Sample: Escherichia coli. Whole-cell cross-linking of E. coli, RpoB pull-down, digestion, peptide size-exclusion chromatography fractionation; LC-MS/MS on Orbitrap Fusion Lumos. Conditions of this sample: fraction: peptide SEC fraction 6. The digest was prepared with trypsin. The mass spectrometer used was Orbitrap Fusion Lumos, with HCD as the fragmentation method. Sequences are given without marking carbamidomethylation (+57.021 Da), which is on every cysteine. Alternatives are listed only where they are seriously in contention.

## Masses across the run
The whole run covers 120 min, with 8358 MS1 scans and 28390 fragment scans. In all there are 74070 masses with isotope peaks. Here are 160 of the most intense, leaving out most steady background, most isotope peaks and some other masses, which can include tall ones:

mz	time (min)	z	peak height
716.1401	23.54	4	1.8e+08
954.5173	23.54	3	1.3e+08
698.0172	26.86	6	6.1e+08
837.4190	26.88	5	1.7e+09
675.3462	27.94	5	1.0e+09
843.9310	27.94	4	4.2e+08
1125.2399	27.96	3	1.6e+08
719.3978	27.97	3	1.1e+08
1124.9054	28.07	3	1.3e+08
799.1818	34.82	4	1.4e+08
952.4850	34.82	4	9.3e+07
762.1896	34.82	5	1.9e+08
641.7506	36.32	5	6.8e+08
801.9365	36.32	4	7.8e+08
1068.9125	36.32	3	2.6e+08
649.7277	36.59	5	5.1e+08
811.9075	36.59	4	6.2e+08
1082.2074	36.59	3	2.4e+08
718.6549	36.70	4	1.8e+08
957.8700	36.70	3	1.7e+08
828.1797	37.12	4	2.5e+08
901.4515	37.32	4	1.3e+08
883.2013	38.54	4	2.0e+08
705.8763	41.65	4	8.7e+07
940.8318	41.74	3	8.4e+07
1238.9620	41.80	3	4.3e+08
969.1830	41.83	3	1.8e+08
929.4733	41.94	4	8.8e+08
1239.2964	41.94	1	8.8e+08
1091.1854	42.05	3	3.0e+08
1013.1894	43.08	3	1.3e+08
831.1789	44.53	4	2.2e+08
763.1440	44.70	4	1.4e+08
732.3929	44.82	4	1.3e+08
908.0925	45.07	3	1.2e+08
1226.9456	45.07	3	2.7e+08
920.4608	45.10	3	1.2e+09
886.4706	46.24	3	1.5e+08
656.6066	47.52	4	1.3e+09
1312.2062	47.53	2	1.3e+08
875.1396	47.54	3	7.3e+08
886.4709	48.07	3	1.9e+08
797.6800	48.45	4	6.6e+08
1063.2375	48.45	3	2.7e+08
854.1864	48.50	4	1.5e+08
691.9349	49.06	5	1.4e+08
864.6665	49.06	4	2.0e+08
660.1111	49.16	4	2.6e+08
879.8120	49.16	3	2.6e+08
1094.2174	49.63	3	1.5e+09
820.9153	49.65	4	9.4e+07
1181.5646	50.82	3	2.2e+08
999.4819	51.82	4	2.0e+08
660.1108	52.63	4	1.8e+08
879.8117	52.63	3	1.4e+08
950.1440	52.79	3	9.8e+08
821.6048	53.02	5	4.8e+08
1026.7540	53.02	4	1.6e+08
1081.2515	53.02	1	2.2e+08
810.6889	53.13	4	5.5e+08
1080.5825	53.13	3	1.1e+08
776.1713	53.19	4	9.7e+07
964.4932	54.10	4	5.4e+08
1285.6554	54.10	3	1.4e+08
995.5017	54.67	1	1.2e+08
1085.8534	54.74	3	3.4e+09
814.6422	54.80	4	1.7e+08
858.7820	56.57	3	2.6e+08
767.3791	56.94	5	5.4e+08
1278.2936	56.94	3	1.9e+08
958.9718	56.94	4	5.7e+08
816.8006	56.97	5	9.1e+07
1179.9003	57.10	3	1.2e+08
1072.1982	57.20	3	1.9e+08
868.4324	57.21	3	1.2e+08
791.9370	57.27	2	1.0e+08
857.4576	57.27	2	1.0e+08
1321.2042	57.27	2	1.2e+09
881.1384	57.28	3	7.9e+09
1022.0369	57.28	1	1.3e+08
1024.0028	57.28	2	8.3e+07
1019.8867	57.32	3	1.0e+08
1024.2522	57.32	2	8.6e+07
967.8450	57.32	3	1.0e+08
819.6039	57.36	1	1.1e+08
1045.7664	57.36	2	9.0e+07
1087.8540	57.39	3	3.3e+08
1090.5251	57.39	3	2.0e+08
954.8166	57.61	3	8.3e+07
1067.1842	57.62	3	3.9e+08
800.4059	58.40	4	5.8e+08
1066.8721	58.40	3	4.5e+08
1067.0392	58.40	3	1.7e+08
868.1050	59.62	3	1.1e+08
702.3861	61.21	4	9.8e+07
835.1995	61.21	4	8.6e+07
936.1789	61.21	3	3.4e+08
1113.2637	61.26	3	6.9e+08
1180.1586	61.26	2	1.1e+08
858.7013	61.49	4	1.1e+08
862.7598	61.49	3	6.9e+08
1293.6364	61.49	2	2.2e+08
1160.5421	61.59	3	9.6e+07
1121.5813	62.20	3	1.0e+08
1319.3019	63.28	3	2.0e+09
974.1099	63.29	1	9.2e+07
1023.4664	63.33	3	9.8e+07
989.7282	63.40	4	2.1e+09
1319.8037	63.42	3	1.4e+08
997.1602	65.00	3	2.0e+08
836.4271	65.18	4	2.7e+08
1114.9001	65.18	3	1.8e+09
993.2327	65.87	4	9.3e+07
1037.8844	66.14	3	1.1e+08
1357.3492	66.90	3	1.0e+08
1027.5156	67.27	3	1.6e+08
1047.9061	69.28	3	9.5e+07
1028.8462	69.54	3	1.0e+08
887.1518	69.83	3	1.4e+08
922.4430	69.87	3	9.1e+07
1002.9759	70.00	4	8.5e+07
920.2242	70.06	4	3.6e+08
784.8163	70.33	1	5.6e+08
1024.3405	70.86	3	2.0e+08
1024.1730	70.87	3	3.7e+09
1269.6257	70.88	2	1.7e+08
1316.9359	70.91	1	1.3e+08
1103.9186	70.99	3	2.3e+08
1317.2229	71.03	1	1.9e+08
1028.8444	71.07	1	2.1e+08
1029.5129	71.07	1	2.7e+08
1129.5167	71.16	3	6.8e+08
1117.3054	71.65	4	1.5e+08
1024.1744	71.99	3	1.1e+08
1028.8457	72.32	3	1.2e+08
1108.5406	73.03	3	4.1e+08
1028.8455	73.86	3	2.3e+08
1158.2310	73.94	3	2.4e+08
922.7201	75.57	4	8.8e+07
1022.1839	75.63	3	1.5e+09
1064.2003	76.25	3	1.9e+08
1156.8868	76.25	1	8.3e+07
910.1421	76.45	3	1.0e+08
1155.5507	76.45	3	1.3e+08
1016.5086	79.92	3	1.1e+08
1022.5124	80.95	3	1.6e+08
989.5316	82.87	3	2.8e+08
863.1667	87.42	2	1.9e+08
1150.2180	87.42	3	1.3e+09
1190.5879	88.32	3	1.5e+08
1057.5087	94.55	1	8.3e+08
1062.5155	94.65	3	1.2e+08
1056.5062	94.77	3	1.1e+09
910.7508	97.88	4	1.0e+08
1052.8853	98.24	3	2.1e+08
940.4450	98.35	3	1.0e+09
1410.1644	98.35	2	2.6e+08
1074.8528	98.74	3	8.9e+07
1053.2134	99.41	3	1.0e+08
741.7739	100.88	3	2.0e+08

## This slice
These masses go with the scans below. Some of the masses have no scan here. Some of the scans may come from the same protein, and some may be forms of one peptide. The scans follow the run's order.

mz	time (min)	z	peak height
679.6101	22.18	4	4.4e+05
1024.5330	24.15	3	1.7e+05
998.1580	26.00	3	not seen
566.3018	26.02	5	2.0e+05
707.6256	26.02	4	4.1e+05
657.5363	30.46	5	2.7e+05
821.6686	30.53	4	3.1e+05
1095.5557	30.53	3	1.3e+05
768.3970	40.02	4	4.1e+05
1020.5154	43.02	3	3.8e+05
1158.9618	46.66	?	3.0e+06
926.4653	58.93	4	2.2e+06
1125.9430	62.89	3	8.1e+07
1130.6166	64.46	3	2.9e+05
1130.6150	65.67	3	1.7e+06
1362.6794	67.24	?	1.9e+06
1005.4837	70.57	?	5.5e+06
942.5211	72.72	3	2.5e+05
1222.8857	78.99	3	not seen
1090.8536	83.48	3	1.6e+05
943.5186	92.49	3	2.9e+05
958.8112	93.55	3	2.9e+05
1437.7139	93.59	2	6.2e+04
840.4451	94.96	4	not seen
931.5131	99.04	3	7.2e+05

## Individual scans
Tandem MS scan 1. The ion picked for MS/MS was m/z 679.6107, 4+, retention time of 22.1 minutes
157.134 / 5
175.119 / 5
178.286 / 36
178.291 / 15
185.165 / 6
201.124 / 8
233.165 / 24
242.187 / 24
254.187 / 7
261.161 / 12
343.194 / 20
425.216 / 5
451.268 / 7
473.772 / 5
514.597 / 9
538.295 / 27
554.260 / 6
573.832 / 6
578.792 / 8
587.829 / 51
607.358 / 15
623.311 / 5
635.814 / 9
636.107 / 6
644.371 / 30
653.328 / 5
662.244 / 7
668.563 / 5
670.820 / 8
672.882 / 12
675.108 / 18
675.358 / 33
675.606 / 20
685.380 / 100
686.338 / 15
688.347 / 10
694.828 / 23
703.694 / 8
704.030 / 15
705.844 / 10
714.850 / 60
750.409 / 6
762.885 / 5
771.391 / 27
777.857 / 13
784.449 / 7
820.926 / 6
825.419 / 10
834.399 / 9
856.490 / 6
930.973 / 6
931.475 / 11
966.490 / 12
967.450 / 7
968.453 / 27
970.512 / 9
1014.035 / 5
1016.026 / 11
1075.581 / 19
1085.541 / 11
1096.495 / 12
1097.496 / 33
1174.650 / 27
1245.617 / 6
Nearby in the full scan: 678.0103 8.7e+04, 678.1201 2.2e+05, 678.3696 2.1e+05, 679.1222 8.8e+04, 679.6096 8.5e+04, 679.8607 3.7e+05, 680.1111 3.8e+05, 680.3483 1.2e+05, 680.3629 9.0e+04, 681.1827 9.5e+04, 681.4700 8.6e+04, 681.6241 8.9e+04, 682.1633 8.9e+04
Assigned peaks: y1 = 175.119 | b2 = 242.187 | y5²⁺ = 343.194 | y3 = 451.268 | b8²⁺ = 473.772 | y14³⁺ = 514.597 | b9²⁺ = 538.295 | y10²⁺ = 578.792 | b10²⁺ = 587.829 | b5 = 607.358 | y11²⁺ = 635.814 | b11²⁺ = 644.371 | b12²⁺ = 672.882 | parent-H2O⁴⁺ = 675.108 | parent-NH3⁴⁺ = 675.358 | parent-NH3⁴⁺ M+1 = 675.606 | y5 = 685.380 | y12²⁺ = 686.338 | y19³⁺ = 703.694 | y19³⁺ M+1 = 704.030 | y13-H2O²⁺ = 705.844 | y13²⁺ = 714.850 | y14-NH3²⁺ = 762.885 | y14²⁺ = 771.391 | y6 = 784.449 | y15²⁺ = 820.926 | y22³⁺ = 825.419 | b17²⁺ = 930.973 | b17²⁺ M+1 = 931.475 | b18²⁺ = 966.490 | y8 = 970.512 | b19²⁺ = 1016.026 | b9 = 1075.581 | y9 = 1085.541 | b10 = 1174.650
Call: LKDLHPELEVIGTNADDAVPHYLR
Chance of being right: 0.99
Protein: Pyridoxal phosphate phosphatase YigL (yigL, Q8X8L6)

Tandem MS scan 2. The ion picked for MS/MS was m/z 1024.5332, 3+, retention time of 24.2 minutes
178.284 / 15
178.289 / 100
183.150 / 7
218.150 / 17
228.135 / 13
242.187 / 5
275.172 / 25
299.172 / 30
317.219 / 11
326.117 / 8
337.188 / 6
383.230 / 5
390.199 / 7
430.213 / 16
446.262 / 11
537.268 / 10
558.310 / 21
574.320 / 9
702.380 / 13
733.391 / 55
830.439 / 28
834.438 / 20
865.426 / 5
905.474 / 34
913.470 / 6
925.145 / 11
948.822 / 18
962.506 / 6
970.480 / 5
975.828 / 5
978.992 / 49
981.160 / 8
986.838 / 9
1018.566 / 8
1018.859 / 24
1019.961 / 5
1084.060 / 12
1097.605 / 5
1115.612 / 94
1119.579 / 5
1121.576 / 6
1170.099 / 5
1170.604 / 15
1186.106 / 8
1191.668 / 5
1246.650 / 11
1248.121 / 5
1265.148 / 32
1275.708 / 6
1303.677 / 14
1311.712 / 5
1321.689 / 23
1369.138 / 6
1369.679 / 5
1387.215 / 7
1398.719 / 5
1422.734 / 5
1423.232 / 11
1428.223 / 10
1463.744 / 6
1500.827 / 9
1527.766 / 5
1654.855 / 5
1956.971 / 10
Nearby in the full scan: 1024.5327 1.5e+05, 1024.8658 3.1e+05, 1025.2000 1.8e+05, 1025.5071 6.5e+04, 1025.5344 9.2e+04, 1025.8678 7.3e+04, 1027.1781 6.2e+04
Assigned peaks: nothing assigned
Call: no peptide assigned

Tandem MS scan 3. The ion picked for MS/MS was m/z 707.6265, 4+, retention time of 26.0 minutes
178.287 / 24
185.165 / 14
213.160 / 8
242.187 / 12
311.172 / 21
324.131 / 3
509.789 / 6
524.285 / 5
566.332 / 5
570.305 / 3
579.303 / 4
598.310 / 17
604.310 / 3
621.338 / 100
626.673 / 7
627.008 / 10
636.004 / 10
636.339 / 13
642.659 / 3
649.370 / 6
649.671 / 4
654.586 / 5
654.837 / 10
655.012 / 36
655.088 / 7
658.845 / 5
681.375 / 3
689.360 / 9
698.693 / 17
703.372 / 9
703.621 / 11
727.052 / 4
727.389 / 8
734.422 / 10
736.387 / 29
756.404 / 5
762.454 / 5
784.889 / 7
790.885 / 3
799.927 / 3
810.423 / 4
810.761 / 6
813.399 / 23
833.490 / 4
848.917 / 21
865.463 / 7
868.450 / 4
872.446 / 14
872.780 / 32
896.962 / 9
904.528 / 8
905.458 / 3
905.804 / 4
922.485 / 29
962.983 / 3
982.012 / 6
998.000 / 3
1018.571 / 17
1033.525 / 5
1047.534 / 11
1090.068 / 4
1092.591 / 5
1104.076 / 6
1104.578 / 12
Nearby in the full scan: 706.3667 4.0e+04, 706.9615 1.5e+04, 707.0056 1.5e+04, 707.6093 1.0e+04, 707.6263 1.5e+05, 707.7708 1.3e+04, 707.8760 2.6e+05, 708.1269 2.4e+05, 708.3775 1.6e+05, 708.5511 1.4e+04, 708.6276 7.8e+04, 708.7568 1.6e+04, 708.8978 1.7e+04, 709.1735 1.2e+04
Assigned peaks: a2 = 185.165 | b2 = 213.160 | y5²⁺ = 311.172 | int. ADH = 324.131 | b10²⁺ = 509.789 | y4 = 524.285 | b11²⁺ = 566.332 | b17³⁺ = 579.303 | b18³⁺ = 598.310 | y5-NH3 = 604.310 | y5 = 621.338 | b19³⁺ = 636.004 | b19³⁺ M+1 = 636.339 | b6 = 649.370 | y25⁴⁺ = 654.586 | y25⁴⁺ M+1 = 654.837 | b20³⁺ = 655.012 | y25⁴⁺ M+2 = 655.088 | y12²⁺ = 658.845 | b21³⁺ = 698.693 | parent-NH3⁴⁺ = 703.372 | parent-NH3⁴⁺ M+1 = 703.621 | y6 = 734.422 | b22³⁺ = 736.387 | b15²⁺ = 756.404 | b7 = 762.454 | y14²⁺ = 784.889 | b16²⁺ = 799.927 | y23³⁺ = 810.423 | y23³⁺ M+1 = 810.761 | y15²⁺ = 813.399 | b8 = 833.490 | y16²⁺ = 848.917 | y7 = 865.463 | b17²⁺ = 868.450 | y25³⁺ = 872.446 | y25³⁺ M+1 = 872.780 | b18²⁺ = 896.962 | b9 = 904.528 | y17²⁺ = 905.458 | y8 = 922.485 | b20²⁺ = 982.012 | y19²⁺ = 998.000 | b10 = 1018.571 | y20²⁺ = 1033.525 | b21²⁺ = 1047.534 | y21²⁺ = 1090.068 | y10 = 1092.591 | b22²⁺ = 1104.076 | b22²⁺ M+1 = 1104.578
Call: LVADHLIAANLAGHDSHGIGMIPSYVR
Chance of being right: 0.99
Protein: Hydroxycarboxylate dehydrogenase B (hcxB, P30178)

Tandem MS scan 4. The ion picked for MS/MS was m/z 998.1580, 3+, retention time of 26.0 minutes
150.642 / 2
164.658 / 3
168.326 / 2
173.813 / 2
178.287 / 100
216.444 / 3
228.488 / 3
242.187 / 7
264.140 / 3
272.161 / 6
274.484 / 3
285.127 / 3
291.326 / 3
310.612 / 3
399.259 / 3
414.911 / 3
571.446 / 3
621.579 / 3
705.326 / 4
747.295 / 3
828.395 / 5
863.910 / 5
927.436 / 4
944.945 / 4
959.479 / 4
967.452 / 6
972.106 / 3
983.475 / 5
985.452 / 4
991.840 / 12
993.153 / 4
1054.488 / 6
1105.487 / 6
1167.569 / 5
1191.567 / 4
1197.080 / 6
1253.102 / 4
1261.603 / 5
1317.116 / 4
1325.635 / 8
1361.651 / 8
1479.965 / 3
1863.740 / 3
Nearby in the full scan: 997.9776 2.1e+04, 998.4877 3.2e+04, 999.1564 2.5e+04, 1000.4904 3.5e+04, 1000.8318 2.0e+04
Assigned peaks: b3 = 272.161 | y5 = 705.326 | b16²⁺ = 828.395 | b17²⁺ = 863.910 | y7 = 967.452 | y8 = 1054.488 | y9 = 1167.569 | y21²⁺ = 1197.080 | y22-NH3²⁺ = 1253.102 | y22²⁺ = 1261.603 | y23-NH3²⁺ = 1317.116 | y23²⁺ = 1325.635
Call: SALAQEATQQHGTQGFAVLSYVYEHEK
Chance of being right: 0.90
Protein: Nickel-responsive regulator (nikR, P0A6Z8)

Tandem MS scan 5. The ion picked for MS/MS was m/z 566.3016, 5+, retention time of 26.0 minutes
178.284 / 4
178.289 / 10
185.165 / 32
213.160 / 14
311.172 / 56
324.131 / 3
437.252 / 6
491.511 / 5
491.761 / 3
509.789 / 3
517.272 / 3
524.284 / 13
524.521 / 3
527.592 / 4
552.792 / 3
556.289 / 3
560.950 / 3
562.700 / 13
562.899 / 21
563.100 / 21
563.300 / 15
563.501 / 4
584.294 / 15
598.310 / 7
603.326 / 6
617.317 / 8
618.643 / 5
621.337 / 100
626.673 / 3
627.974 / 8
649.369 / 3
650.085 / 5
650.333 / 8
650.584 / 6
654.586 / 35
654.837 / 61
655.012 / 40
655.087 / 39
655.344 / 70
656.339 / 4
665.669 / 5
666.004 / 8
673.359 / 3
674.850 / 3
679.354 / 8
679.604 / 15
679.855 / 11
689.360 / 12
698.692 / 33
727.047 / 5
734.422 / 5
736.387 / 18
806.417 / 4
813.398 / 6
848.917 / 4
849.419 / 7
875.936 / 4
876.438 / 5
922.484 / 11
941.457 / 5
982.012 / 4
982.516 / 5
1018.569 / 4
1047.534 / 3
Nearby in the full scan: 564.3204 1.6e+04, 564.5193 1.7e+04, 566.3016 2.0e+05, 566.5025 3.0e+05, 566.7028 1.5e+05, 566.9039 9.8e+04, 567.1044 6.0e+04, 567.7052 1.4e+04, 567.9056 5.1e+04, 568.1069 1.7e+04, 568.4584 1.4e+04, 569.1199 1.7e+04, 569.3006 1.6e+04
The same neutral mass as scan 3, at another charge and at about the same time. The peaks in common include that scan's b22³⁺, y4, y5, y5²⁺, y6, y8, y15²⁺ and y16²⁺.
Assigned peaks: a2 = 185.165 | b2 = 213.160 | y5²⁺ = 311.172 | int. ADH = 324.131 | y3 = 437.252 | b10²⁺ = 509.789 | y4 = 524.284 | parent-H2O⁵⁺ = 562.700 | parent-NH3⁵⁺ = 562.899 | parent-NH3⁵⁺ M+1 = 563.100 | parent-NH3⁵⁺ M+2 = 563.300 | parent-NH3⁵⁺ M+3 = 563.501 | b18³⁺ = 598.310 | y5-H2O = 603.326 | y5 = 621.337 | b6 = 649.369 | y12-NH3²⁺ = 650.333 | b20³⁺ = 655.012 | b20³⁺ M+1 = 655.344 | y19³⁺ = 665.669 | y19³⁺ M+1 = 666.004 | b21³⁺ = 698.692 | y21³⁺ = 727.047 | y6 = 734.422 | b22³⁺ = 736.387 | y15²⁺ = 813.398 | y16²⁺ = 848.917 | y16²⁺ M+1 = 849.419 | y8 = 922.484 | b20²⁺ = 982.012 | b20²⁺ M+1 = 982.516 | b10 = 1018.569 | b21²⁺ = 1047.534
Call: LVADHLIAANLAGHDSHGIGMIPSYVR
Chance of being right: 0.99
Protein: Hydroxycarboxylate dehydrogenase B (hcxB, P30178)

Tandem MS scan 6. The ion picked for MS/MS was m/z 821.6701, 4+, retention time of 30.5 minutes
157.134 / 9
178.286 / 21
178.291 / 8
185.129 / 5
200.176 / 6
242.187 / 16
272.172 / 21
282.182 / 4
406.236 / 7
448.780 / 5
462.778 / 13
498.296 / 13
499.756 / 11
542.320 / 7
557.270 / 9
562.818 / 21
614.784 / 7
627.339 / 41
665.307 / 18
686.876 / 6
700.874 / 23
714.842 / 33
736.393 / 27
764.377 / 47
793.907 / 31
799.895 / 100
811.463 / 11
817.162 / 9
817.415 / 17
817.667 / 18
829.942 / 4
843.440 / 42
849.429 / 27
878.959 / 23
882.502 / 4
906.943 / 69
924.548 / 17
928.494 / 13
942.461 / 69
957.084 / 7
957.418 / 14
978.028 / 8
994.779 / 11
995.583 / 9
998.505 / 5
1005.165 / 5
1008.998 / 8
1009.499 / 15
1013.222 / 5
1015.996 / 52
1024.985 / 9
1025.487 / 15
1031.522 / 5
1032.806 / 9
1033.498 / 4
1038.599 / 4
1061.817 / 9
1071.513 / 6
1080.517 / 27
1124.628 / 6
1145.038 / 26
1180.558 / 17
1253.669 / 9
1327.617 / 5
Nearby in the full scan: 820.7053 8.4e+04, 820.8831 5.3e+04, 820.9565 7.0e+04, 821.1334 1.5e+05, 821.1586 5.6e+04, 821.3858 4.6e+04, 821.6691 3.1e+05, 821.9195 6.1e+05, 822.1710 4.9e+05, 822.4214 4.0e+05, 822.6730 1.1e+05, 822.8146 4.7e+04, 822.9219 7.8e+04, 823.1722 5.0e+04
Assigned peaks: int. AI-CO = 157.134 | int. AI = 185.129 | y2 = 272.172 | b8²⁺ = 406.236 | b9²⁺ = 462.778 | b10²⁺ = 498.296 | y8²⁺ = 499.756 | y9²⁺ = 557.270 | b11²⁺ = 562.818 | y10²⁺ = 614.784 | b12²⁺ = 627.339 | y11²⁺ = 665.307 | b13²⁺ = 700.874 | y12²⁺ = 714.842 | b14²⁺ = 736.393 | y13²⁺ = 764.377 | b15²⁺ = 793.907 | y14²⁺ = 799.895 | b8 = 811.463 | parent-H2O⁴⁺ = 817.162 | parent-NH3⁴⁺ = 817.415 | parent-NH3⁴⁺ M+1 = 817.667 | b16²⁺ = 843.440 | y15²⁺ = 849.429 | b17²⁺ = 878.959 | y16²⁺ = 906.943 | b9 = 924.548 | b18²⁺ = 928.494 | y17²⁺ = 942.461 | b19²⁺ = 978.028 | b10 = 995.583 | y8 = 998.505 | y18²⁺ = 1015.996 | y19-H2O²⁺ = 1071.513 | y19²⁺ = 1080.517 | b11 = 1124.628 | y20²⁺ = 1145.038 | y21²⁺ = 1180.558 | b12 = 1253.669
Call: GKRPLMGAIAEEFADVAVVTDDNPRTEEPR
Chance of being right: 0.99
Protein: UDP-N-acetylmuramoyl-L-alanyl-D-glutamate--2,6-diaminopimelate ligase (murE, P22188)

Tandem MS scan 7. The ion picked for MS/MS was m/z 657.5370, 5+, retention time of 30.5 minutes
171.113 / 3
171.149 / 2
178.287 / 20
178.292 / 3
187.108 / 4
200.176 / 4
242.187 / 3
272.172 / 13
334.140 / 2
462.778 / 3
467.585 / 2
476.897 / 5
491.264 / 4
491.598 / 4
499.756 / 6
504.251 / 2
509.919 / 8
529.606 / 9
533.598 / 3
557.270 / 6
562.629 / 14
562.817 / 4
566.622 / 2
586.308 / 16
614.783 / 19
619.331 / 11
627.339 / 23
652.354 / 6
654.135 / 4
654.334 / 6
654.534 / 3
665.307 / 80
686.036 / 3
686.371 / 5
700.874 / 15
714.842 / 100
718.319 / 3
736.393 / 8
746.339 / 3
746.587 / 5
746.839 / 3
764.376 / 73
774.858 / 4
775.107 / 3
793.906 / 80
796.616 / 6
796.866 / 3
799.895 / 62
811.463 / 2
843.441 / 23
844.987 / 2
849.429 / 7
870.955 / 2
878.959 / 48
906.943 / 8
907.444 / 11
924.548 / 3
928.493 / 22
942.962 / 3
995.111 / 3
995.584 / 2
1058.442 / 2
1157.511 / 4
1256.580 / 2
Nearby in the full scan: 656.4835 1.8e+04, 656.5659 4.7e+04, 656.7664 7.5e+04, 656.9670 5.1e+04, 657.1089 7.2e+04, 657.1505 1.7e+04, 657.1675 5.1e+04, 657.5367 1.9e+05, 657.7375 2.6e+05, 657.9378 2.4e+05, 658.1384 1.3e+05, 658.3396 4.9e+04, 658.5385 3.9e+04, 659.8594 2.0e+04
Same neutral mass as scan 6, in a different charge state and at about the same time. The peaks in common include that scan's y9²⁺, y10²⁺, y11²⁺, y12²⁺, y13²⁺, y14²⁺, y15²⁺ and y16²⁺.
Assigned peaks: int. VA = 171.113 | y2 = 272.172 | int. FAD = 334.140 | b9²⁺ = 462.778 | b13³⁺ = 467.585 | y12³⁺ = 476.897 | b14³⁺ = 491.264 | b14³⁺ M+1 = 491.598 | y8²⁺ = 499.756 | y13³⁺ = 509.919 | b15³⁺ = 529.606 | y14³⁺ = 533.598 | y9²⁺ = 557.270 | b16³⁺ = 562.629 | b11²⁺ = 562.817 | y15³⁺ = 566.622 | b17³⁺ = 586.308 | y10²⁺ = 614.783 | b18³⁺ = 619.331 | b12²⁺ = 627.339 | b19³⁺ = 652.354 | parent-NH3⁵⁺ = 654.135 | parent-NH3⁵⁺ M+1 = 654.334 | parent-NH3⁵⁺ M+2 = 654.534 | y11²⁺ = 665.307 | b20³⁺ = 686.036 | b20³⁺ M+1 = 686.371 | b13²⁺ = 700.874 | y12²⁺ = 714.842 | b14²⁺ = 736.393 | y13²⁺ = 764.376 | b15²⁺ = 793.906 | y14²⁺ = 799.895 | b8 = 811.463 | b16²⁺ = 843.441 | y15²⁺ = 849.429 | b17²⁺ = 878.959 | y16²⁺ = 906.943 | y16²⁺ M+1 = 907.444 | b9 = 924.548 | b18²⁺ = 928.493 | b10 = 995.584
Call: GKRPLMGAIAEEFADVAVVTDDNPRTEEPR
Chance of being right: 0.99
Protein: UDP-N-acetylmuramoyl-L-alanyl-D-glutamate--2,6-diaminopimelate ligase (murE, P22188)

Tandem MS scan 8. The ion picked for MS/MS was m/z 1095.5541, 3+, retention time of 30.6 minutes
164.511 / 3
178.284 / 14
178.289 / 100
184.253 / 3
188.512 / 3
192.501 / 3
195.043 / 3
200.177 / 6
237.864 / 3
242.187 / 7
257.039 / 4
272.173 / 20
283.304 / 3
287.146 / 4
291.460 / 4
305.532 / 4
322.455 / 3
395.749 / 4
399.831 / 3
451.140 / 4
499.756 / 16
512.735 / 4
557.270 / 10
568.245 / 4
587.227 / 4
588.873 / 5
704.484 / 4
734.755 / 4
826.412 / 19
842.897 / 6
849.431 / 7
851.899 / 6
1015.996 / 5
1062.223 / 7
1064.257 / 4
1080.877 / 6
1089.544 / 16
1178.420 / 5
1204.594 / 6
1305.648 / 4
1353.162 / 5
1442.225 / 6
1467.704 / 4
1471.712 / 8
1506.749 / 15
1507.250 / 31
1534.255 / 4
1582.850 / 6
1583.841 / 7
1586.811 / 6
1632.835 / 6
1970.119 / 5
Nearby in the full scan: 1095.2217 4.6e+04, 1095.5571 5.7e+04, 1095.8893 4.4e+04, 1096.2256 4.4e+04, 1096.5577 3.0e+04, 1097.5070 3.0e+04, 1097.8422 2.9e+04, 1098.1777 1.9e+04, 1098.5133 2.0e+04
Assigned peaks: y2 = 272.173 | y8²⁺ = 499.756 | y9²⁺ = 557.270 | y15²⁺ = 849.431 | y18²⁺ = 1015.996 | parent-NH3³⁺ = 1089.544 | b27²⁺ = 1442.225 | y27²⁺ = 1471.712 | b28²⁺ = 1506.749 | b28²⁺ M+1 = 1507.250 | b15 = 1586.811
Call: GKRPLMGAIAEEFADVAVVTDDNPRTEEPR isolated at M+1
Chance of being right: 0.60
Protein: UDP-N-acetylmuramoyl-L-alanyl-D-glutamate--2,6-diaminopimelate ligase (murE, P22188), if the peptide is right

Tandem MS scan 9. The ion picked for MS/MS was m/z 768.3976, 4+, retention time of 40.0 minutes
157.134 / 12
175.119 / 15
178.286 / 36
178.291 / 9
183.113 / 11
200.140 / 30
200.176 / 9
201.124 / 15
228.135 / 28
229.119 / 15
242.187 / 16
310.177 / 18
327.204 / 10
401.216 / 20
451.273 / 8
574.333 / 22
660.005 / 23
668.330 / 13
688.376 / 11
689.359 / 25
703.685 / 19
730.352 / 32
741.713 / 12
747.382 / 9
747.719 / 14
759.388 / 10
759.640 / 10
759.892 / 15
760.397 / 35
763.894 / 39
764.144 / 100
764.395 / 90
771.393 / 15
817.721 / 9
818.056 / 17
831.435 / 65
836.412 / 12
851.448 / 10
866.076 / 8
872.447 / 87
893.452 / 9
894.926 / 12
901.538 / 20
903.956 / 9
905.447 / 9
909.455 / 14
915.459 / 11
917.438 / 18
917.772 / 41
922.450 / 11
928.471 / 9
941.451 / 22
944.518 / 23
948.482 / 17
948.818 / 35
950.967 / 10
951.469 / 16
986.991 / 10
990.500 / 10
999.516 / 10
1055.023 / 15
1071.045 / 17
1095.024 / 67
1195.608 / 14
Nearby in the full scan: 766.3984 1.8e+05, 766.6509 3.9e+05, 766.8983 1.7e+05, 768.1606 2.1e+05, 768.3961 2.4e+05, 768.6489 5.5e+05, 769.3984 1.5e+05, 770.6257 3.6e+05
Assigned peaks: y1 = 175.119 | a2 = 200.140 | int. VE-CO = 201.124 | b2 = 228.135 | int. VE = 229.119 | b3-NH3 = 310.177 | b3 = 327.204 | y5 = 574.333 | y6 = 689.359 | y20³⁺ = 703.685 | b22³⁺ = 747.382 | b22³⁺ M+1 = 747.719 | y7 = 760.397 | parent-H2O⁴⁺ = 763.894 | parent-NH3⁴⁺ = 764.144 | parent-NH3⁴⁺ M+1 = 764.395 | y8 = 831.435 | y26³⁺ = 872.447 | y27³⁺ = 915.459 | y9 = 944.518 | y28³⁺ = 948.482 | y28³⁺ M+1 = 948.818 | y18²⁺ = 950.967 | y18²⁺ M+1 = 951.469 | y20²⁺ = 1055.023 | y23²⁺ = 1195.608
Call: QVVEPGAPALHAIADHFGANMIAADGTLQR
Chance of being right: 0.90
Protein: Dephospho-CoA kinase (coaE, P0A6J0)

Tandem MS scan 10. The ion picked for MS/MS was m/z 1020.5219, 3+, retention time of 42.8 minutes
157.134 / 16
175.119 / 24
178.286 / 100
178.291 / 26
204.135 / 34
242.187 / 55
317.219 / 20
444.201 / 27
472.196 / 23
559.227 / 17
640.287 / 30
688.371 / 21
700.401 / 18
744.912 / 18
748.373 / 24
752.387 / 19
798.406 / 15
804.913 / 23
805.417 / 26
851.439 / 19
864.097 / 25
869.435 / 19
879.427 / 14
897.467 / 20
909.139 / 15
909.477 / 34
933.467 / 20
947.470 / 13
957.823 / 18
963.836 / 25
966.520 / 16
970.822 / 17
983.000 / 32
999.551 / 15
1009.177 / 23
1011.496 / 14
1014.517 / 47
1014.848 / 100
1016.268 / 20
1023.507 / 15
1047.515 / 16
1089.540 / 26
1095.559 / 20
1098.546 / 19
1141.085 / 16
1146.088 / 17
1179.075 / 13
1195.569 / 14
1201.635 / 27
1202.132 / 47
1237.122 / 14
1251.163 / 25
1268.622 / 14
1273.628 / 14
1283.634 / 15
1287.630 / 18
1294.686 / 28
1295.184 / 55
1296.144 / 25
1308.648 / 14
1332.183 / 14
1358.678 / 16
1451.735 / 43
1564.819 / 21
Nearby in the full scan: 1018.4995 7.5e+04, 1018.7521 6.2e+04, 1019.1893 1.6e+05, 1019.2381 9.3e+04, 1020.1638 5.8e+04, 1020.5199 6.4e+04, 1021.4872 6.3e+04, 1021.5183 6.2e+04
Assigned peaks: y2 = 204.135 | y3 = 317.219 | a4 = 444.201 | b4 = 472.196 | b5 = 559.227 | b6-H2O = 640.287 | b14²⁺ = 748.373 | y6 = 752.387 | b15²⁺ = 804.913 | b15²⁺ M+1 = 805.417 | y14²⁺ = 851.439 | b16²⁺ = 869.435 | y24³⁺ = 909.139 | y24³⁺ M+1 = 909.477 | b17²⁺ = 933.467 | y8 = 966.520 | b18²⁺ = 983.000 | parent-H2O³⁺ = 1014.517 | parent-NH3³⁺ = 1014.848 | b19²⁺ = 1047.515 | b20-NH3²⁺ = 1089.540 | y9 = 1095.559 | b21-NH3²⁺ = 1146.088 | y21²⁺ = 1201.635 | y21²⁺ M+1 = 1202.132 | y22²⁺ = 1251.163 | y23²⁺ = 1294.686 | y23²⁺ M+1 = 1295.184 | b13 = 1358.678 | y12 = 1451.735 | y13 = 1564.819
Call: GNYHSVSITINATHIEQVETLYEE[+14.0157]LGK
Chance of being right: 0.45
Could also be: GNYHSVSITINATHIEQVETLYE[+14.0157]ELGK [0.45]
Protein: UPF0250 protein YbeD (ybeD, P0A8J6)

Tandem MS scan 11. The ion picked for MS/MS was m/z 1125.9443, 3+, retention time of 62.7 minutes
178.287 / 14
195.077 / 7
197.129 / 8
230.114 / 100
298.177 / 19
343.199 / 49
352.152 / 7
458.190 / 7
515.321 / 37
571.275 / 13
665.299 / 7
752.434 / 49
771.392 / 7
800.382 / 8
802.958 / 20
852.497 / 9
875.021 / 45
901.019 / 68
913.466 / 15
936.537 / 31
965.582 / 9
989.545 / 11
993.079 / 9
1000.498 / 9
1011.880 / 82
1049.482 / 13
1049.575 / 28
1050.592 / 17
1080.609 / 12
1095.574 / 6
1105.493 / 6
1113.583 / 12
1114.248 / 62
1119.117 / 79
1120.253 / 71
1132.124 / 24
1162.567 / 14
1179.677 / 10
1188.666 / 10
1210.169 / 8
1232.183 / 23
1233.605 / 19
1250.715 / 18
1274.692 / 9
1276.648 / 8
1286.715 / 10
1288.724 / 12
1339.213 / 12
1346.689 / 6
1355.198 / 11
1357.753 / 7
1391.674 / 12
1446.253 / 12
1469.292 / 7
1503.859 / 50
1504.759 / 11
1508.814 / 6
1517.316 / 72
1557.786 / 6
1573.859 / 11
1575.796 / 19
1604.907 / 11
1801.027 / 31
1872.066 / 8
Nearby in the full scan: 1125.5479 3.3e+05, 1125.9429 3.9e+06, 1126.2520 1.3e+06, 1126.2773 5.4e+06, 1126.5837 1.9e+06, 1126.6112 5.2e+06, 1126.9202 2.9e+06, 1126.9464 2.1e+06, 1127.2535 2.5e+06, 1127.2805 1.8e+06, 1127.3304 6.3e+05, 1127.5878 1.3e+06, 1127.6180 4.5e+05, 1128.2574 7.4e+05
Assigned peaks: int. PV = 197.129 | b2 = 230.114 | int. LPS = 298.177 | b3 = 343.199 | int. PSGSE = 458.190 | y5 = 515.321 | int. PSGSEL = 571.275 | y15²⁺ = 752.434 | b8 = 800.382 | y16²⁺ = 802.958 | y8 = 852.497 | y18²⁺ = 901.019 | b9 = 913.466 | y19²⁺ = 936.537 | y9 = 965.582 | y20²⁺ = 993.079 | b10 = 1000.498 | y30³⁺ = 1011.880 | y31³⁺ = 1049.575 | y21²⁺ = 1050.592 | y10 = 1080.609 | b11-H2O = 1095.574 | b11 = 1113.583 | y22²⁺ = 1132.124 | y11 = 1179.677 | y23²⁺ = 1188.666 | y24²⁺ = 1232.183 | y12 = 1250.715 | b12 = 1276.648 | y25²⁺ = 1288.724 | b13 = 1391.674 | y15 = 1503.859 | b14 = 1504.759 | y30-NH3²⁺ = 1508.814 | y30²⁺ = 1517.316 | b15-H2O = 1557.786 | y31²⁺ = 1573.859 | b15 = 1575.796 | y16 = 1604.907 | y18 = 1801.027 | y19 = 1872.066
Call: TQLPSGSELSLYDIAPVTPGVAVDLSHIPTAVK
Chance of being right: 0.99
Protein: Malate dehydrogenase (mdh, P61891)

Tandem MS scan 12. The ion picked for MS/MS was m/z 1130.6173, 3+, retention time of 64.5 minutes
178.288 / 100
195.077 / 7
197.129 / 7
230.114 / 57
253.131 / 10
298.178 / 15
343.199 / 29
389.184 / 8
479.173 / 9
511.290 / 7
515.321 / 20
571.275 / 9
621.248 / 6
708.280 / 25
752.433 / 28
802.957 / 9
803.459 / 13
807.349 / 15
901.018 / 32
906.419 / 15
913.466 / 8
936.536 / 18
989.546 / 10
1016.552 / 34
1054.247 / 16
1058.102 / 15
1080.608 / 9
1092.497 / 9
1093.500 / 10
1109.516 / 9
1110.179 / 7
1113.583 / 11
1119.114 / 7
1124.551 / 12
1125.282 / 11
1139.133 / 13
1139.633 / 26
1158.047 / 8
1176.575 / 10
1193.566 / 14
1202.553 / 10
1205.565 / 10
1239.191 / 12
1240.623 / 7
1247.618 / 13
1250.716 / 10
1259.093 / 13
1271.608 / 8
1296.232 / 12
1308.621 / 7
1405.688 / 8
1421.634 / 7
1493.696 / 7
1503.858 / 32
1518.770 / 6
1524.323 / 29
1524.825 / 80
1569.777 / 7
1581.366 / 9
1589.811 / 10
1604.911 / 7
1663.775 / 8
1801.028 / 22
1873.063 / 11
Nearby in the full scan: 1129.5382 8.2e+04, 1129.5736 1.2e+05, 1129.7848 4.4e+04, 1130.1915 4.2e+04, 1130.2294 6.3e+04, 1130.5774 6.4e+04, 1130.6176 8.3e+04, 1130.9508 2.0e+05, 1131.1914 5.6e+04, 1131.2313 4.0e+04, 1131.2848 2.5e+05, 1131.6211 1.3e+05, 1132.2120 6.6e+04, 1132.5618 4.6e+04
Assigned peaks: nothing assigned
Call: no reliable match

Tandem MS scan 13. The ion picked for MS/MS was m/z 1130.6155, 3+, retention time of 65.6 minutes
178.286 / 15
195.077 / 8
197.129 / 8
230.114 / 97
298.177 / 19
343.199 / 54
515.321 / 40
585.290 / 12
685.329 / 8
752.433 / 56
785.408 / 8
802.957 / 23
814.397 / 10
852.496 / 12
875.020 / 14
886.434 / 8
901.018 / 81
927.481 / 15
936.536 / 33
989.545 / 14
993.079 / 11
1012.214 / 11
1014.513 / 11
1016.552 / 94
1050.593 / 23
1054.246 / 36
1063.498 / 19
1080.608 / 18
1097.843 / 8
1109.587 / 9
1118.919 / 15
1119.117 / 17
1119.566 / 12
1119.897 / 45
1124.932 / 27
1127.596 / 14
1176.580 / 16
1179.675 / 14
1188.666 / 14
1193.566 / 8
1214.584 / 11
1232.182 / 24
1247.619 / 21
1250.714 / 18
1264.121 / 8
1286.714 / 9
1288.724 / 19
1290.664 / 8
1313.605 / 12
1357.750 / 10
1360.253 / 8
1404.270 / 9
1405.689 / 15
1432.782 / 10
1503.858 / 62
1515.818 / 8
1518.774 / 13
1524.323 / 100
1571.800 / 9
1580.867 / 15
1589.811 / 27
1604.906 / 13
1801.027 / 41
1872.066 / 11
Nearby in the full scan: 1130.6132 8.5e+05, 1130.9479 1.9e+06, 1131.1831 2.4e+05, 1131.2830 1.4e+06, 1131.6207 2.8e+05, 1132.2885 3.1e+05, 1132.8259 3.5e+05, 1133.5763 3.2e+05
Compared with scan 11, this peptide measures about 14.01 Da heavier. Shared peaks include that scan's y18²⁺, y19, y19²⁺, y20²⁺, y21²⁺, y23²⁺, y24²⁺ and y25²⁺. Moved by the same mass: scan 11's b8 to 814.397, b9 to 927.481, b10 to 1014.513, b11 to 1127.596, b12 to 1290.664.
Assigned peaks: int. PV = 197.129 | b2 = 230.114 | int. LPS = 298.177 | b3 = 343.199 | y5 = 515.321 | int. PSGSE[+14.0157]L = 585.290 | y15²⁺ = 752.433 | y16²⁺ = 802.957 | b8 = 814.397 | y8 = 852.496 | y18²⁺ = 901.018 | b9 = 927.481 | y19²⁺ = 936.536 | y20²⁺ = 993.079 | b10 = 1014.513 | y30³⁺ = 1016.552 | y21²⁺ = 1050.593 | y31³⁺ = 1054.246 | y10 = 1080.608 | b11-H2O = 1109.587 | parent-NH3³⁺ = 1124.932 | b11 = 1127.596 | y11 = 1179.675 | y23²⁺ = 1188.666 | y24²⁺ = 1232.182 | y12 = 1250.714 | y25²⁺ = 1288.724 | b12 = 1290.664 | y26²⁺ = 1360.253 | b13 = 1405.689 | y15 = 1503.858 | y30-NH3²⁺ = 1515.818 | b14 = 1518.774 | y30²⁺ = 1524.323 | b15-H2O = 1571.800 | y31²⁺ = 1580.867 | b15 = 1589.811 | y16 = 1604.906 | y18 = 1801.027 | y19 = 1872.066
Call: TQLPSGSE[+14.0157]LSLYDIAPVTPGVAVDLSHIPTAVK
Chance of being right: 0.90
Protein: Malate dehydrogenase (mdh, P61891)

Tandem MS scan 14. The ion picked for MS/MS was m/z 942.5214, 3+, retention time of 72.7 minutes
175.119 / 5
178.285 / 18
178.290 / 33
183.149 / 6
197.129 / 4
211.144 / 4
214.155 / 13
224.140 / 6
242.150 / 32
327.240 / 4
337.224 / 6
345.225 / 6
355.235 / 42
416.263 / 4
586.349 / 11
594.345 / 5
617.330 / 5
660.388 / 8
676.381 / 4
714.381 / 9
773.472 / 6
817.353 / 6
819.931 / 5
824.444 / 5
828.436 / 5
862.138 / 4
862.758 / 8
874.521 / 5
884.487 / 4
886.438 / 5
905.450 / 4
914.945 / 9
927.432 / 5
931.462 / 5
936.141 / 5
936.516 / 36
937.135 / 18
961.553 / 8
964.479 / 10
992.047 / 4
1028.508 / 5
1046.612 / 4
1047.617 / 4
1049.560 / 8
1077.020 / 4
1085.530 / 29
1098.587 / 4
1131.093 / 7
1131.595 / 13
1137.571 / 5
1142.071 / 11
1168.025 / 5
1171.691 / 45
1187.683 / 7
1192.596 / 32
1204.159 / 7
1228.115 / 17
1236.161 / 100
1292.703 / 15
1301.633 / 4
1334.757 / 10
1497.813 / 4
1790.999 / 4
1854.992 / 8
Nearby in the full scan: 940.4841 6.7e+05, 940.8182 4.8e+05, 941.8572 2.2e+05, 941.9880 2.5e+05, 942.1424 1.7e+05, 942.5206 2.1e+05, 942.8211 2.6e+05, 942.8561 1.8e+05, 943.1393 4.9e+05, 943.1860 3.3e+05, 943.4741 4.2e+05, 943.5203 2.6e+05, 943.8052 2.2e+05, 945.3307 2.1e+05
Assigned peaks: y1 = 175.119 | int. LP-CO = 183.149 | int. LP = 211.144 | a2 = 214.155 | b2-H2O = 224.140 | b2 = 242.150 | a3 = 327.240 | b3-H2O = 337.224 | y3 = 345.225 | b3 = 355.235 | y4 = 416.263 | y11²⁺ = 586.349 | int. PIYDK = 617.330 | y6 = 660.388 | int. PIYDKP = 714.381 | y7 = 773.472 | y21³⁺ = 824.444 | y22³⁺ = 862.138 | y8 = 874.521 | parent-H2O³⁺ = 936.516 | y9 = 961.553 | y17²⁺ = 992.047 | y18²⁺ = 1049.560 | y19²⁺ = 1131.093 | y19²⁺ M+1 = 1131.595 | y11 = 1171.691 | y21-CH4SO²⁺ = 1204.159 | y21²⁺ = 1236.161 | y22²⁺ = 1292.703 | y12 = 1334.757 | y13 = 1497.813 | y16-CH4SO = 1790.999 | y16 = 1854.992
Call: QLLPIYDKPM[+15.9949]IYYPLSTLMLAGIR
Chance of being right: 0.99
Protein: Glucose-1-phosphate thymidylyltransferase 1 (rfbA, P37744)

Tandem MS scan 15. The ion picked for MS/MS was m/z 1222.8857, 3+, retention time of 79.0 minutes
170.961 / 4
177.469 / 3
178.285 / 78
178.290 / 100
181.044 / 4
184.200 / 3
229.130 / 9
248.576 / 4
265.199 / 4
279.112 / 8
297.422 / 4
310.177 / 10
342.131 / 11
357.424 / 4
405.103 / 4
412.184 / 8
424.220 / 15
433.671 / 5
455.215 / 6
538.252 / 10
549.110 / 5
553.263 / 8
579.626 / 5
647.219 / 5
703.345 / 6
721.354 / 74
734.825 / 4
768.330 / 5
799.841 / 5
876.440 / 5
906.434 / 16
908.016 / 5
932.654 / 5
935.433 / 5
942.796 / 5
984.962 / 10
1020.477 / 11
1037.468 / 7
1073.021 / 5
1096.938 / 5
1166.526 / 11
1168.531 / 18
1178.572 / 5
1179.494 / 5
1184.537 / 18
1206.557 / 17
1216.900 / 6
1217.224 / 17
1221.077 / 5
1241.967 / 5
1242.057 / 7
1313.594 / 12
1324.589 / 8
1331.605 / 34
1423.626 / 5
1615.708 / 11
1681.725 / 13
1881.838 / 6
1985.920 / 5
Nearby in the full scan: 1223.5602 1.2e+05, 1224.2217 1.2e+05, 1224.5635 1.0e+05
Assigned peaks: y2 = 310.177 | int. PED = 342.131 | int. PAEN = 412.184 | y3 = 424.220 | int. PEDI = 455.215 | y4 = 553.263 | y6-H2O = 703.345 | y6 = 721.354 | y12-NH3²⁺ = 768.330 | y8 = 906.434 | y9 = 1020.477 | b9 = 1037.468 | b10-H2O = 1166.526 | y19²⁺ = 1168.531 | b10 = 1184.537 | y10 = 1206.557 | y20²⁺ = 1242.057 | b11-H2O = 1313.594 | b11 = 1331.605 | y23²⁺ = 1423.626 | y13 = 1681.725 | y15 = 1881.838 | b17 = 1985.920
Call: VSLTCM[+15.9949]ITDFFPEDITVEW[+31.9898]QWNGQPAENYK
Chance of being right: 0.40

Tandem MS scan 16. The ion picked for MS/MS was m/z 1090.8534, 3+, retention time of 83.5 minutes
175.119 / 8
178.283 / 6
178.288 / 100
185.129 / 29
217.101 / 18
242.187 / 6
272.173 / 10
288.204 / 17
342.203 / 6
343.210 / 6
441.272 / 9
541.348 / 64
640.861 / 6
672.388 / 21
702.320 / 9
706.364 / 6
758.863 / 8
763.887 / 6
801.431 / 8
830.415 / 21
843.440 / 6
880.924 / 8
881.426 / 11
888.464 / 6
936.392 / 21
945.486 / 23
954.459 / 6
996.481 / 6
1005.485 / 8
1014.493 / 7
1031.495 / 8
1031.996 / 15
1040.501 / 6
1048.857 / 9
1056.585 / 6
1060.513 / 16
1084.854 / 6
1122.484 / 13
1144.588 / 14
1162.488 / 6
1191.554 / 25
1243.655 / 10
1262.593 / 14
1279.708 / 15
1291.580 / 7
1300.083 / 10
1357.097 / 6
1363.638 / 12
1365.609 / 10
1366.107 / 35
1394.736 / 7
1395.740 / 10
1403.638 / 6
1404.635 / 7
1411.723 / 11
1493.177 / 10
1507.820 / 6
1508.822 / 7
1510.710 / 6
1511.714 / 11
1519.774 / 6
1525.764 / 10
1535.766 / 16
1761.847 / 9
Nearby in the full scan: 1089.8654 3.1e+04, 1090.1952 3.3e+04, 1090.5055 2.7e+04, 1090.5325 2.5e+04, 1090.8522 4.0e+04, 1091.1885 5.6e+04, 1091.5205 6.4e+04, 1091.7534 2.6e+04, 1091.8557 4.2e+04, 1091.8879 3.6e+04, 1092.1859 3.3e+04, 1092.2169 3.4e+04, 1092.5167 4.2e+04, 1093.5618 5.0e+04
Assigned peaks: y1 = 175.119 | int. AI = 185.129 | y2 = 288.204 | y5 = 541.348 | y6 = 672.388 | b13²⁺ = 702.320 | b14²⁺ = 758.863 | y7 = 801.431 | b16²⁺ = 880.924 | b16²⁺ M+1 = 881.426 | y8 = 888.464 | b8 = 936.392 | y9 = 945.486 | b17²⁺ = 954.459 | b19-H2O²⁺ = 1031.495 | b19-NH3²⁺ = 1031.996 | b19²⁺ = 1040.501 | y10 = 1060.513 | parent-H2O³⁺ = 1084.854 | b10 = 1162.488 | y11 = 1191.554 | y12 = 1262.593 | b24-NH3²⁺ = 1291.580 | b24²⁺ = 1300.083 | b25-NH3²⁺ = 1357.097 | y13 = 1363.638 | b25²⁺ = 1365.609 | b13 = 1403.638 | b13 M+1 = 1404.635 | y14 = 1510.710
Call: REFMDAGEPEIGAIMLFTAMDGSEMPGVIR
Chance of being right: 0.99
Protein: FKBP-type 16 kDa peptidyl-prolyl cis-trans isomerase (fkpB, P0AEM2)

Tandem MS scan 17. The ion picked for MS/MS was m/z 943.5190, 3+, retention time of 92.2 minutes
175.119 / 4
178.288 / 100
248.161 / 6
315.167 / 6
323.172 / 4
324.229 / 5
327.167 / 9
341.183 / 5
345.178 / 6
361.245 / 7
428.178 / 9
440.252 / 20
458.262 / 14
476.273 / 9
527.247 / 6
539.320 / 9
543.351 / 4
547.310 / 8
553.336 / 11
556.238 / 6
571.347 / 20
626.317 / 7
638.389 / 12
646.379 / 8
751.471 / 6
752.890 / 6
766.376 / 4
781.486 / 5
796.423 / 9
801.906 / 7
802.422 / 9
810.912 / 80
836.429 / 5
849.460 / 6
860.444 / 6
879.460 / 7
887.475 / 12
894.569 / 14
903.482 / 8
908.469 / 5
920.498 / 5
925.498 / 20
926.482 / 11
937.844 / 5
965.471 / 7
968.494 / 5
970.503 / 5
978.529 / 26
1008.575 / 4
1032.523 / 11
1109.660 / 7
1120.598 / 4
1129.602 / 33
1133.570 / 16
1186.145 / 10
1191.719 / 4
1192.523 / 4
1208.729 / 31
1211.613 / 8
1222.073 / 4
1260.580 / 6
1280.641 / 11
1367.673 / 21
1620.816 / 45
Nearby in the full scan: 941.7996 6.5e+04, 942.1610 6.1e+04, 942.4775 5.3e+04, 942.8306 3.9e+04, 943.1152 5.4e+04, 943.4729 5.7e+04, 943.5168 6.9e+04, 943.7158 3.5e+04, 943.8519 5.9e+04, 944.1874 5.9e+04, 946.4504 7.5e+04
Assigned peaks: y2 = 248.161 | int. SQV = 315.167 | int. ILP = 324.229 | b4-H2O = 327.167 | int. PGVS = 341.183 | b4 = 345.178 | y3 = 361.245 | b5-H2O = 440.252 | b5 = 458.262 | y4 = 476.273 | int. PLLSQ = 539.320 | a6 = 543.351 | y5 = 547.310 | b6-H2O = 553.336 | b6 = 571.347 | int. PLLSQV = 638.389 | y6 = 646.379 | b8 = 781.486 | y15-H2O²⁺ = 801.906 | y15²⁺ = 810.912 | y16²⁺ = 860.444 | b9 = 894.569 | y8 = 903.482 | parent-NH3³⁺ = 937.844 | y9 = 1032.523 | b11 = 1109.660 | y21-H2O²⁺ = 1120.598 | y21²⁺ = 1129.602 | y10 = 1133.570 | y22²⁺ = 1186.145 | b12 = 1208.729 | y11 = 1280.641 | y12 = 1367.673 | y15 = 1620.816
Call: SGVTILPLLSQVPGVSFTEQEVADLTK
Chance of being right: 0.99
Protein: Malate dehydrogenase (mdh, P61891)

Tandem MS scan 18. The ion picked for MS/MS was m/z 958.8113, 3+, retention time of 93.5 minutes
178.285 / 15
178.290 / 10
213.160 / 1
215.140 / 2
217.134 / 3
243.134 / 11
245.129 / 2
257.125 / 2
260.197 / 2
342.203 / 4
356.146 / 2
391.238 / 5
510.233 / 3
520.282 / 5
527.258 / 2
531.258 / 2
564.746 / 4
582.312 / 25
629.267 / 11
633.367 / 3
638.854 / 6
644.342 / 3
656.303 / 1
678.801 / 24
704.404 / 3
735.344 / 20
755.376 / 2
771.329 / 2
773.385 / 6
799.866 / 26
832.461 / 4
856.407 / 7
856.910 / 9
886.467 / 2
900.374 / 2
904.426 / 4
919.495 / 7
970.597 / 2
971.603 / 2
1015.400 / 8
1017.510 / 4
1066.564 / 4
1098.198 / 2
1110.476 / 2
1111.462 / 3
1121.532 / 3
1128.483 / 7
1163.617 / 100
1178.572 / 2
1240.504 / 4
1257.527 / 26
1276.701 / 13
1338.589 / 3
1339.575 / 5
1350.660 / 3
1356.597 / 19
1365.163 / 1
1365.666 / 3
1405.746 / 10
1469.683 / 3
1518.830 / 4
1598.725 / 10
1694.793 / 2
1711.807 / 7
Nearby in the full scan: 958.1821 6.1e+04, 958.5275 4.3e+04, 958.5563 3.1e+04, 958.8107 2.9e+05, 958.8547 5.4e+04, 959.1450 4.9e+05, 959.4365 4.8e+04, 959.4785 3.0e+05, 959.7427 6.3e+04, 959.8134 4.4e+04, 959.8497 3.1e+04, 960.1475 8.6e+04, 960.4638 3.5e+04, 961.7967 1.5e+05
Assigned peaks: int. VL = 213.160 | int. IE-CO = 215.140 | int. PF-CO = 217.134 | int. IE = 243.134 | int. PF = 245.129 | b3 = 257.125 | y2 = 260.197 | int. IEV = 342.203 | y3 = 391.238 | b7-NH3 = 510.233 | y4 = 520.282 | b7 = 527.258 | int. PFSQA = 531.258 | y10²⁺ = 582.312 | y5 = 633.367 | y11²⁺ = 638.854 | int. PFSQAL = 644.342 | b8 = 656.303 | y6 = 704.404 | b9 = 771.329 | y7 = 832.461 | b10 = 900.374 | y8 = 919.495 | b11 = 1015.400 | y9 = 1066.564 | b12-H2O = 1110.476 | b12-NH3 = 1111.462 | b12 = 1128.483 | y10 = 1163.617 | b13-NH3 = 1240.504 | b13 = 1257.527 | y11 = 1276.701 | b14-H2O = 1338.589 | b14-NH3 = 1339.575 | b14 = 1356.597 | y12 = 1405.746 | b15 = 1469.683 | y13 = 1518.830 | b16 = 1598.725 | b17-NH3 = 1694.793 | b17 = 1711.807
Call: ANAGGGVEDEDIEVLELPFSQALEMIK
Chance of being right: 0.99
Protein: GDP-mannose pyrophosphatase (nudK, Q8XBE7)

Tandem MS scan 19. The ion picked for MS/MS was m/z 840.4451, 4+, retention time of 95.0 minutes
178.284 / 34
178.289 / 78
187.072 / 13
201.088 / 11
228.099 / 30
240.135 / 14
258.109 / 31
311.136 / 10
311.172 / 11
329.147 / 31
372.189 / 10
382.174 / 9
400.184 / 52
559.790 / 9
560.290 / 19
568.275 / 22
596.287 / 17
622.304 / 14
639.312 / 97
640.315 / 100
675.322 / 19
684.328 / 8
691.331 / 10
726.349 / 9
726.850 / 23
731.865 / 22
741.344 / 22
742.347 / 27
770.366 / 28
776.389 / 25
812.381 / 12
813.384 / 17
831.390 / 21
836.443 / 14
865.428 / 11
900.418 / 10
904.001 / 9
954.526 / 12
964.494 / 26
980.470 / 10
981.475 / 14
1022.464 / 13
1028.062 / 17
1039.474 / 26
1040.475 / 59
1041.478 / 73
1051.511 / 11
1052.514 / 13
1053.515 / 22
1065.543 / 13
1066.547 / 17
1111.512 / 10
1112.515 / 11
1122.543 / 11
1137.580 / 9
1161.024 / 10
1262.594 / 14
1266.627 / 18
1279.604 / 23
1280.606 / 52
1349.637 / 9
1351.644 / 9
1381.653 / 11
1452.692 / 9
Assigned peaks: b10²⁺ = 596.287 | y16²⁺ = 904.001 | y17²⁺ = 954.526 | y18²⁺ = 1028.062
Call: WLETHPMPQALFTTSFALLQGVMDVTLRR
Chance of being right: 0.60
Protein: Catabolite repressor/activator (cra, P0ACP3), if the peptide is right

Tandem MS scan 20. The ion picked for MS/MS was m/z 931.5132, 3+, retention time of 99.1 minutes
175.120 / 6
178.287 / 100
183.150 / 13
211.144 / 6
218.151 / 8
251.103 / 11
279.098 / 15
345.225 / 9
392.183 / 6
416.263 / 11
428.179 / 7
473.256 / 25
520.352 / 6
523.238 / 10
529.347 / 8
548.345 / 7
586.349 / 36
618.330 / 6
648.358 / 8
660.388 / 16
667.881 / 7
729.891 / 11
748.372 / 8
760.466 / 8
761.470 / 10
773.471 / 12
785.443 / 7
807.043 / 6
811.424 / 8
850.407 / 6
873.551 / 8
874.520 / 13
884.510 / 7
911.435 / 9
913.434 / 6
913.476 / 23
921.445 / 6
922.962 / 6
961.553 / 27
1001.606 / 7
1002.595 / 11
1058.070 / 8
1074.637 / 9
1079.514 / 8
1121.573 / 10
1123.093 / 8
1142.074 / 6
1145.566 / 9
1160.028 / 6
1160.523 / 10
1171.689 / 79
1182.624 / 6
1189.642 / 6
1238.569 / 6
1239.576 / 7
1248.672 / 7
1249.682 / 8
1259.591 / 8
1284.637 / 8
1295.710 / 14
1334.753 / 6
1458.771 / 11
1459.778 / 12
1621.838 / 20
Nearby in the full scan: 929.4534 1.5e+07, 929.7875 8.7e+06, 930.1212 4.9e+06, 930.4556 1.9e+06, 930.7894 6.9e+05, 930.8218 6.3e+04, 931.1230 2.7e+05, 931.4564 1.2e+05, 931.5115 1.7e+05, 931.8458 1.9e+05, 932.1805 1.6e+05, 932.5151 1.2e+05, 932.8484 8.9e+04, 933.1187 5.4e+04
Against scan 14, the neutral mass is about 33.02 Da lighter. Recurring here: that scan's y4, y6, y7, y8, y9, y11, y11²⁺ and y12.
Assigned peaks: y1 = 175.120 | int. LP-CO = 183.150 | int. LP = 211.144 | int. YD-CO = 251.103 | int. YD = 279.098 | y3 = 345.225 | int. IYD = 392.183 | y4 = 416.263 | a5 = 520.352 | y5 = 529.347 | b5 = 548.345 | y11²⁺ = 586.349 | b11²⁺ = 648.358 | y6 = 660.388 | y12²⁺ = 667.881 | b12²⁺ = 729.891 | y7 = 773.471 | b13²⁺ = 811.424 | y8 = 874.520 | y9 = 961.553 | b18-H2O²⁺ = 1058.070 | y10 = 1074.637 | y19²⁺ = 1123.093 | y11 = 1171.689 | b10 = 1182.624 | b11 = 1295.710 | y12 = 1334.753 | b12 = 1458.771 | b12 M+1 = 1459.778 | b13 = 1621.838
Call: [-17.0265]-QLLPIYDKPMIYYPLSTLMLAGIR
Chance of being right: 0.99
Protein: Glucose-1-phosphate thymidylyltransferase 1 (rfbA, P37744)

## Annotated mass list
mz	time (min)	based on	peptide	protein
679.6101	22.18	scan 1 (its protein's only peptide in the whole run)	LKDLHPELEVIGTNADDAVPHYLR	yigL (rests on one peptide)
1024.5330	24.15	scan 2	unassigned	-
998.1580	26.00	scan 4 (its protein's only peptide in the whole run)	SALAQEATQQHGTQGFAVLSYVYEHEK	nikR (rests on one peptide)
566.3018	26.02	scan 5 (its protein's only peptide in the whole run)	LVADHLIAANLAGHDSHGIGMIPSYVR	hcxB (rests on one peptide)
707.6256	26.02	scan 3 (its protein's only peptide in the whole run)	LVADHLIAANLAGHDSHGIGMIPSYVR	hcxB (rests on one peptide)
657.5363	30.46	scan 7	GKRPLMGAIAEEFADVAVVTDDNPRTEEPR	murE
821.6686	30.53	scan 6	GKRPLMGAIAEEFADVAVVTDDNPRTEEPR	murE
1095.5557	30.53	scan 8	GKRPLMGAIAEEFADVAVVTDDNPRTEEPR isolated at M+1 (uncertain)	murE, if the peptide is right
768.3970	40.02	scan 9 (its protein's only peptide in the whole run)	QVVEPGAPALHAIADHFGANMIAADGTLQR	coaE (rests on one peptide)
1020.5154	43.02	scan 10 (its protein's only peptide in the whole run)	GNYHSVSITINATHIEQVETLYEE[+14.0157]LGK (site uncertain)	ybeD (rests on one peptide)
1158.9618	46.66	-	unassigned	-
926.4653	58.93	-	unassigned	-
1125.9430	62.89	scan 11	TQLPSGSELSLYDIAPVTPGVAVDLSHIPTAVK	mdh
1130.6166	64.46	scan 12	unassigned	-
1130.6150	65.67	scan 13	TQLPSGSE[+14.0157]LSLYDIAPVTPGVAVDLSHIPTAVK	mdh
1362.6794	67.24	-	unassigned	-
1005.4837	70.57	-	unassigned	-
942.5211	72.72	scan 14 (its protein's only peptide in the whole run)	QLLPIYDKPM[+15.9949]IYYPLSTLMLAGIR	rfbA (rests on one peptide)
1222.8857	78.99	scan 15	VSLTCM[+15.9949]ITDFFPEDITVEW[+31.9898]QWNGQPAENYK (only a guess)	-
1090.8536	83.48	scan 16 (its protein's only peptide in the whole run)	REFMDAGEPEIGAIMLFTAMDGSEMPGVIR	fkpB (rests on one peptide)
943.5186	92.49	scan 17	SGVTILPLLSQVPGVSFTEQEVADLTK	mdh
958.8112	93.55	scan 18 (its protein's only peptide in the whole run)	ANAGGGVEDEDIEVLELPFSQALEMIK	nudK (rests on one peptide)
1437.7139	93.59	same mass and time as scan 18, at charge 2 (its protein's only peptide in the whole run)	ANAGGGVEDEDIEVLELPFSQALEMIK	nudK (rests on one peptide)
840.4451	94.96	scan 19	WLETHPMPQALFTTSFALLQGVMDVTLRR (uncertain)	cra, if the peptide is right
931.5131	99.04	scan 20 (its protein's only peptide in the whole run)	[-17.0265]-QLLPIYDKPMIYYPLSTLMLAGIR	rfbA (rests on one peptide)

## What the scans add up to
- Scans 11, 13 and 17: 2 peptides of Malate dehydrogenase (mdh, P61891). These scans cover residues 22-54 and 178-204 of its 312 residues.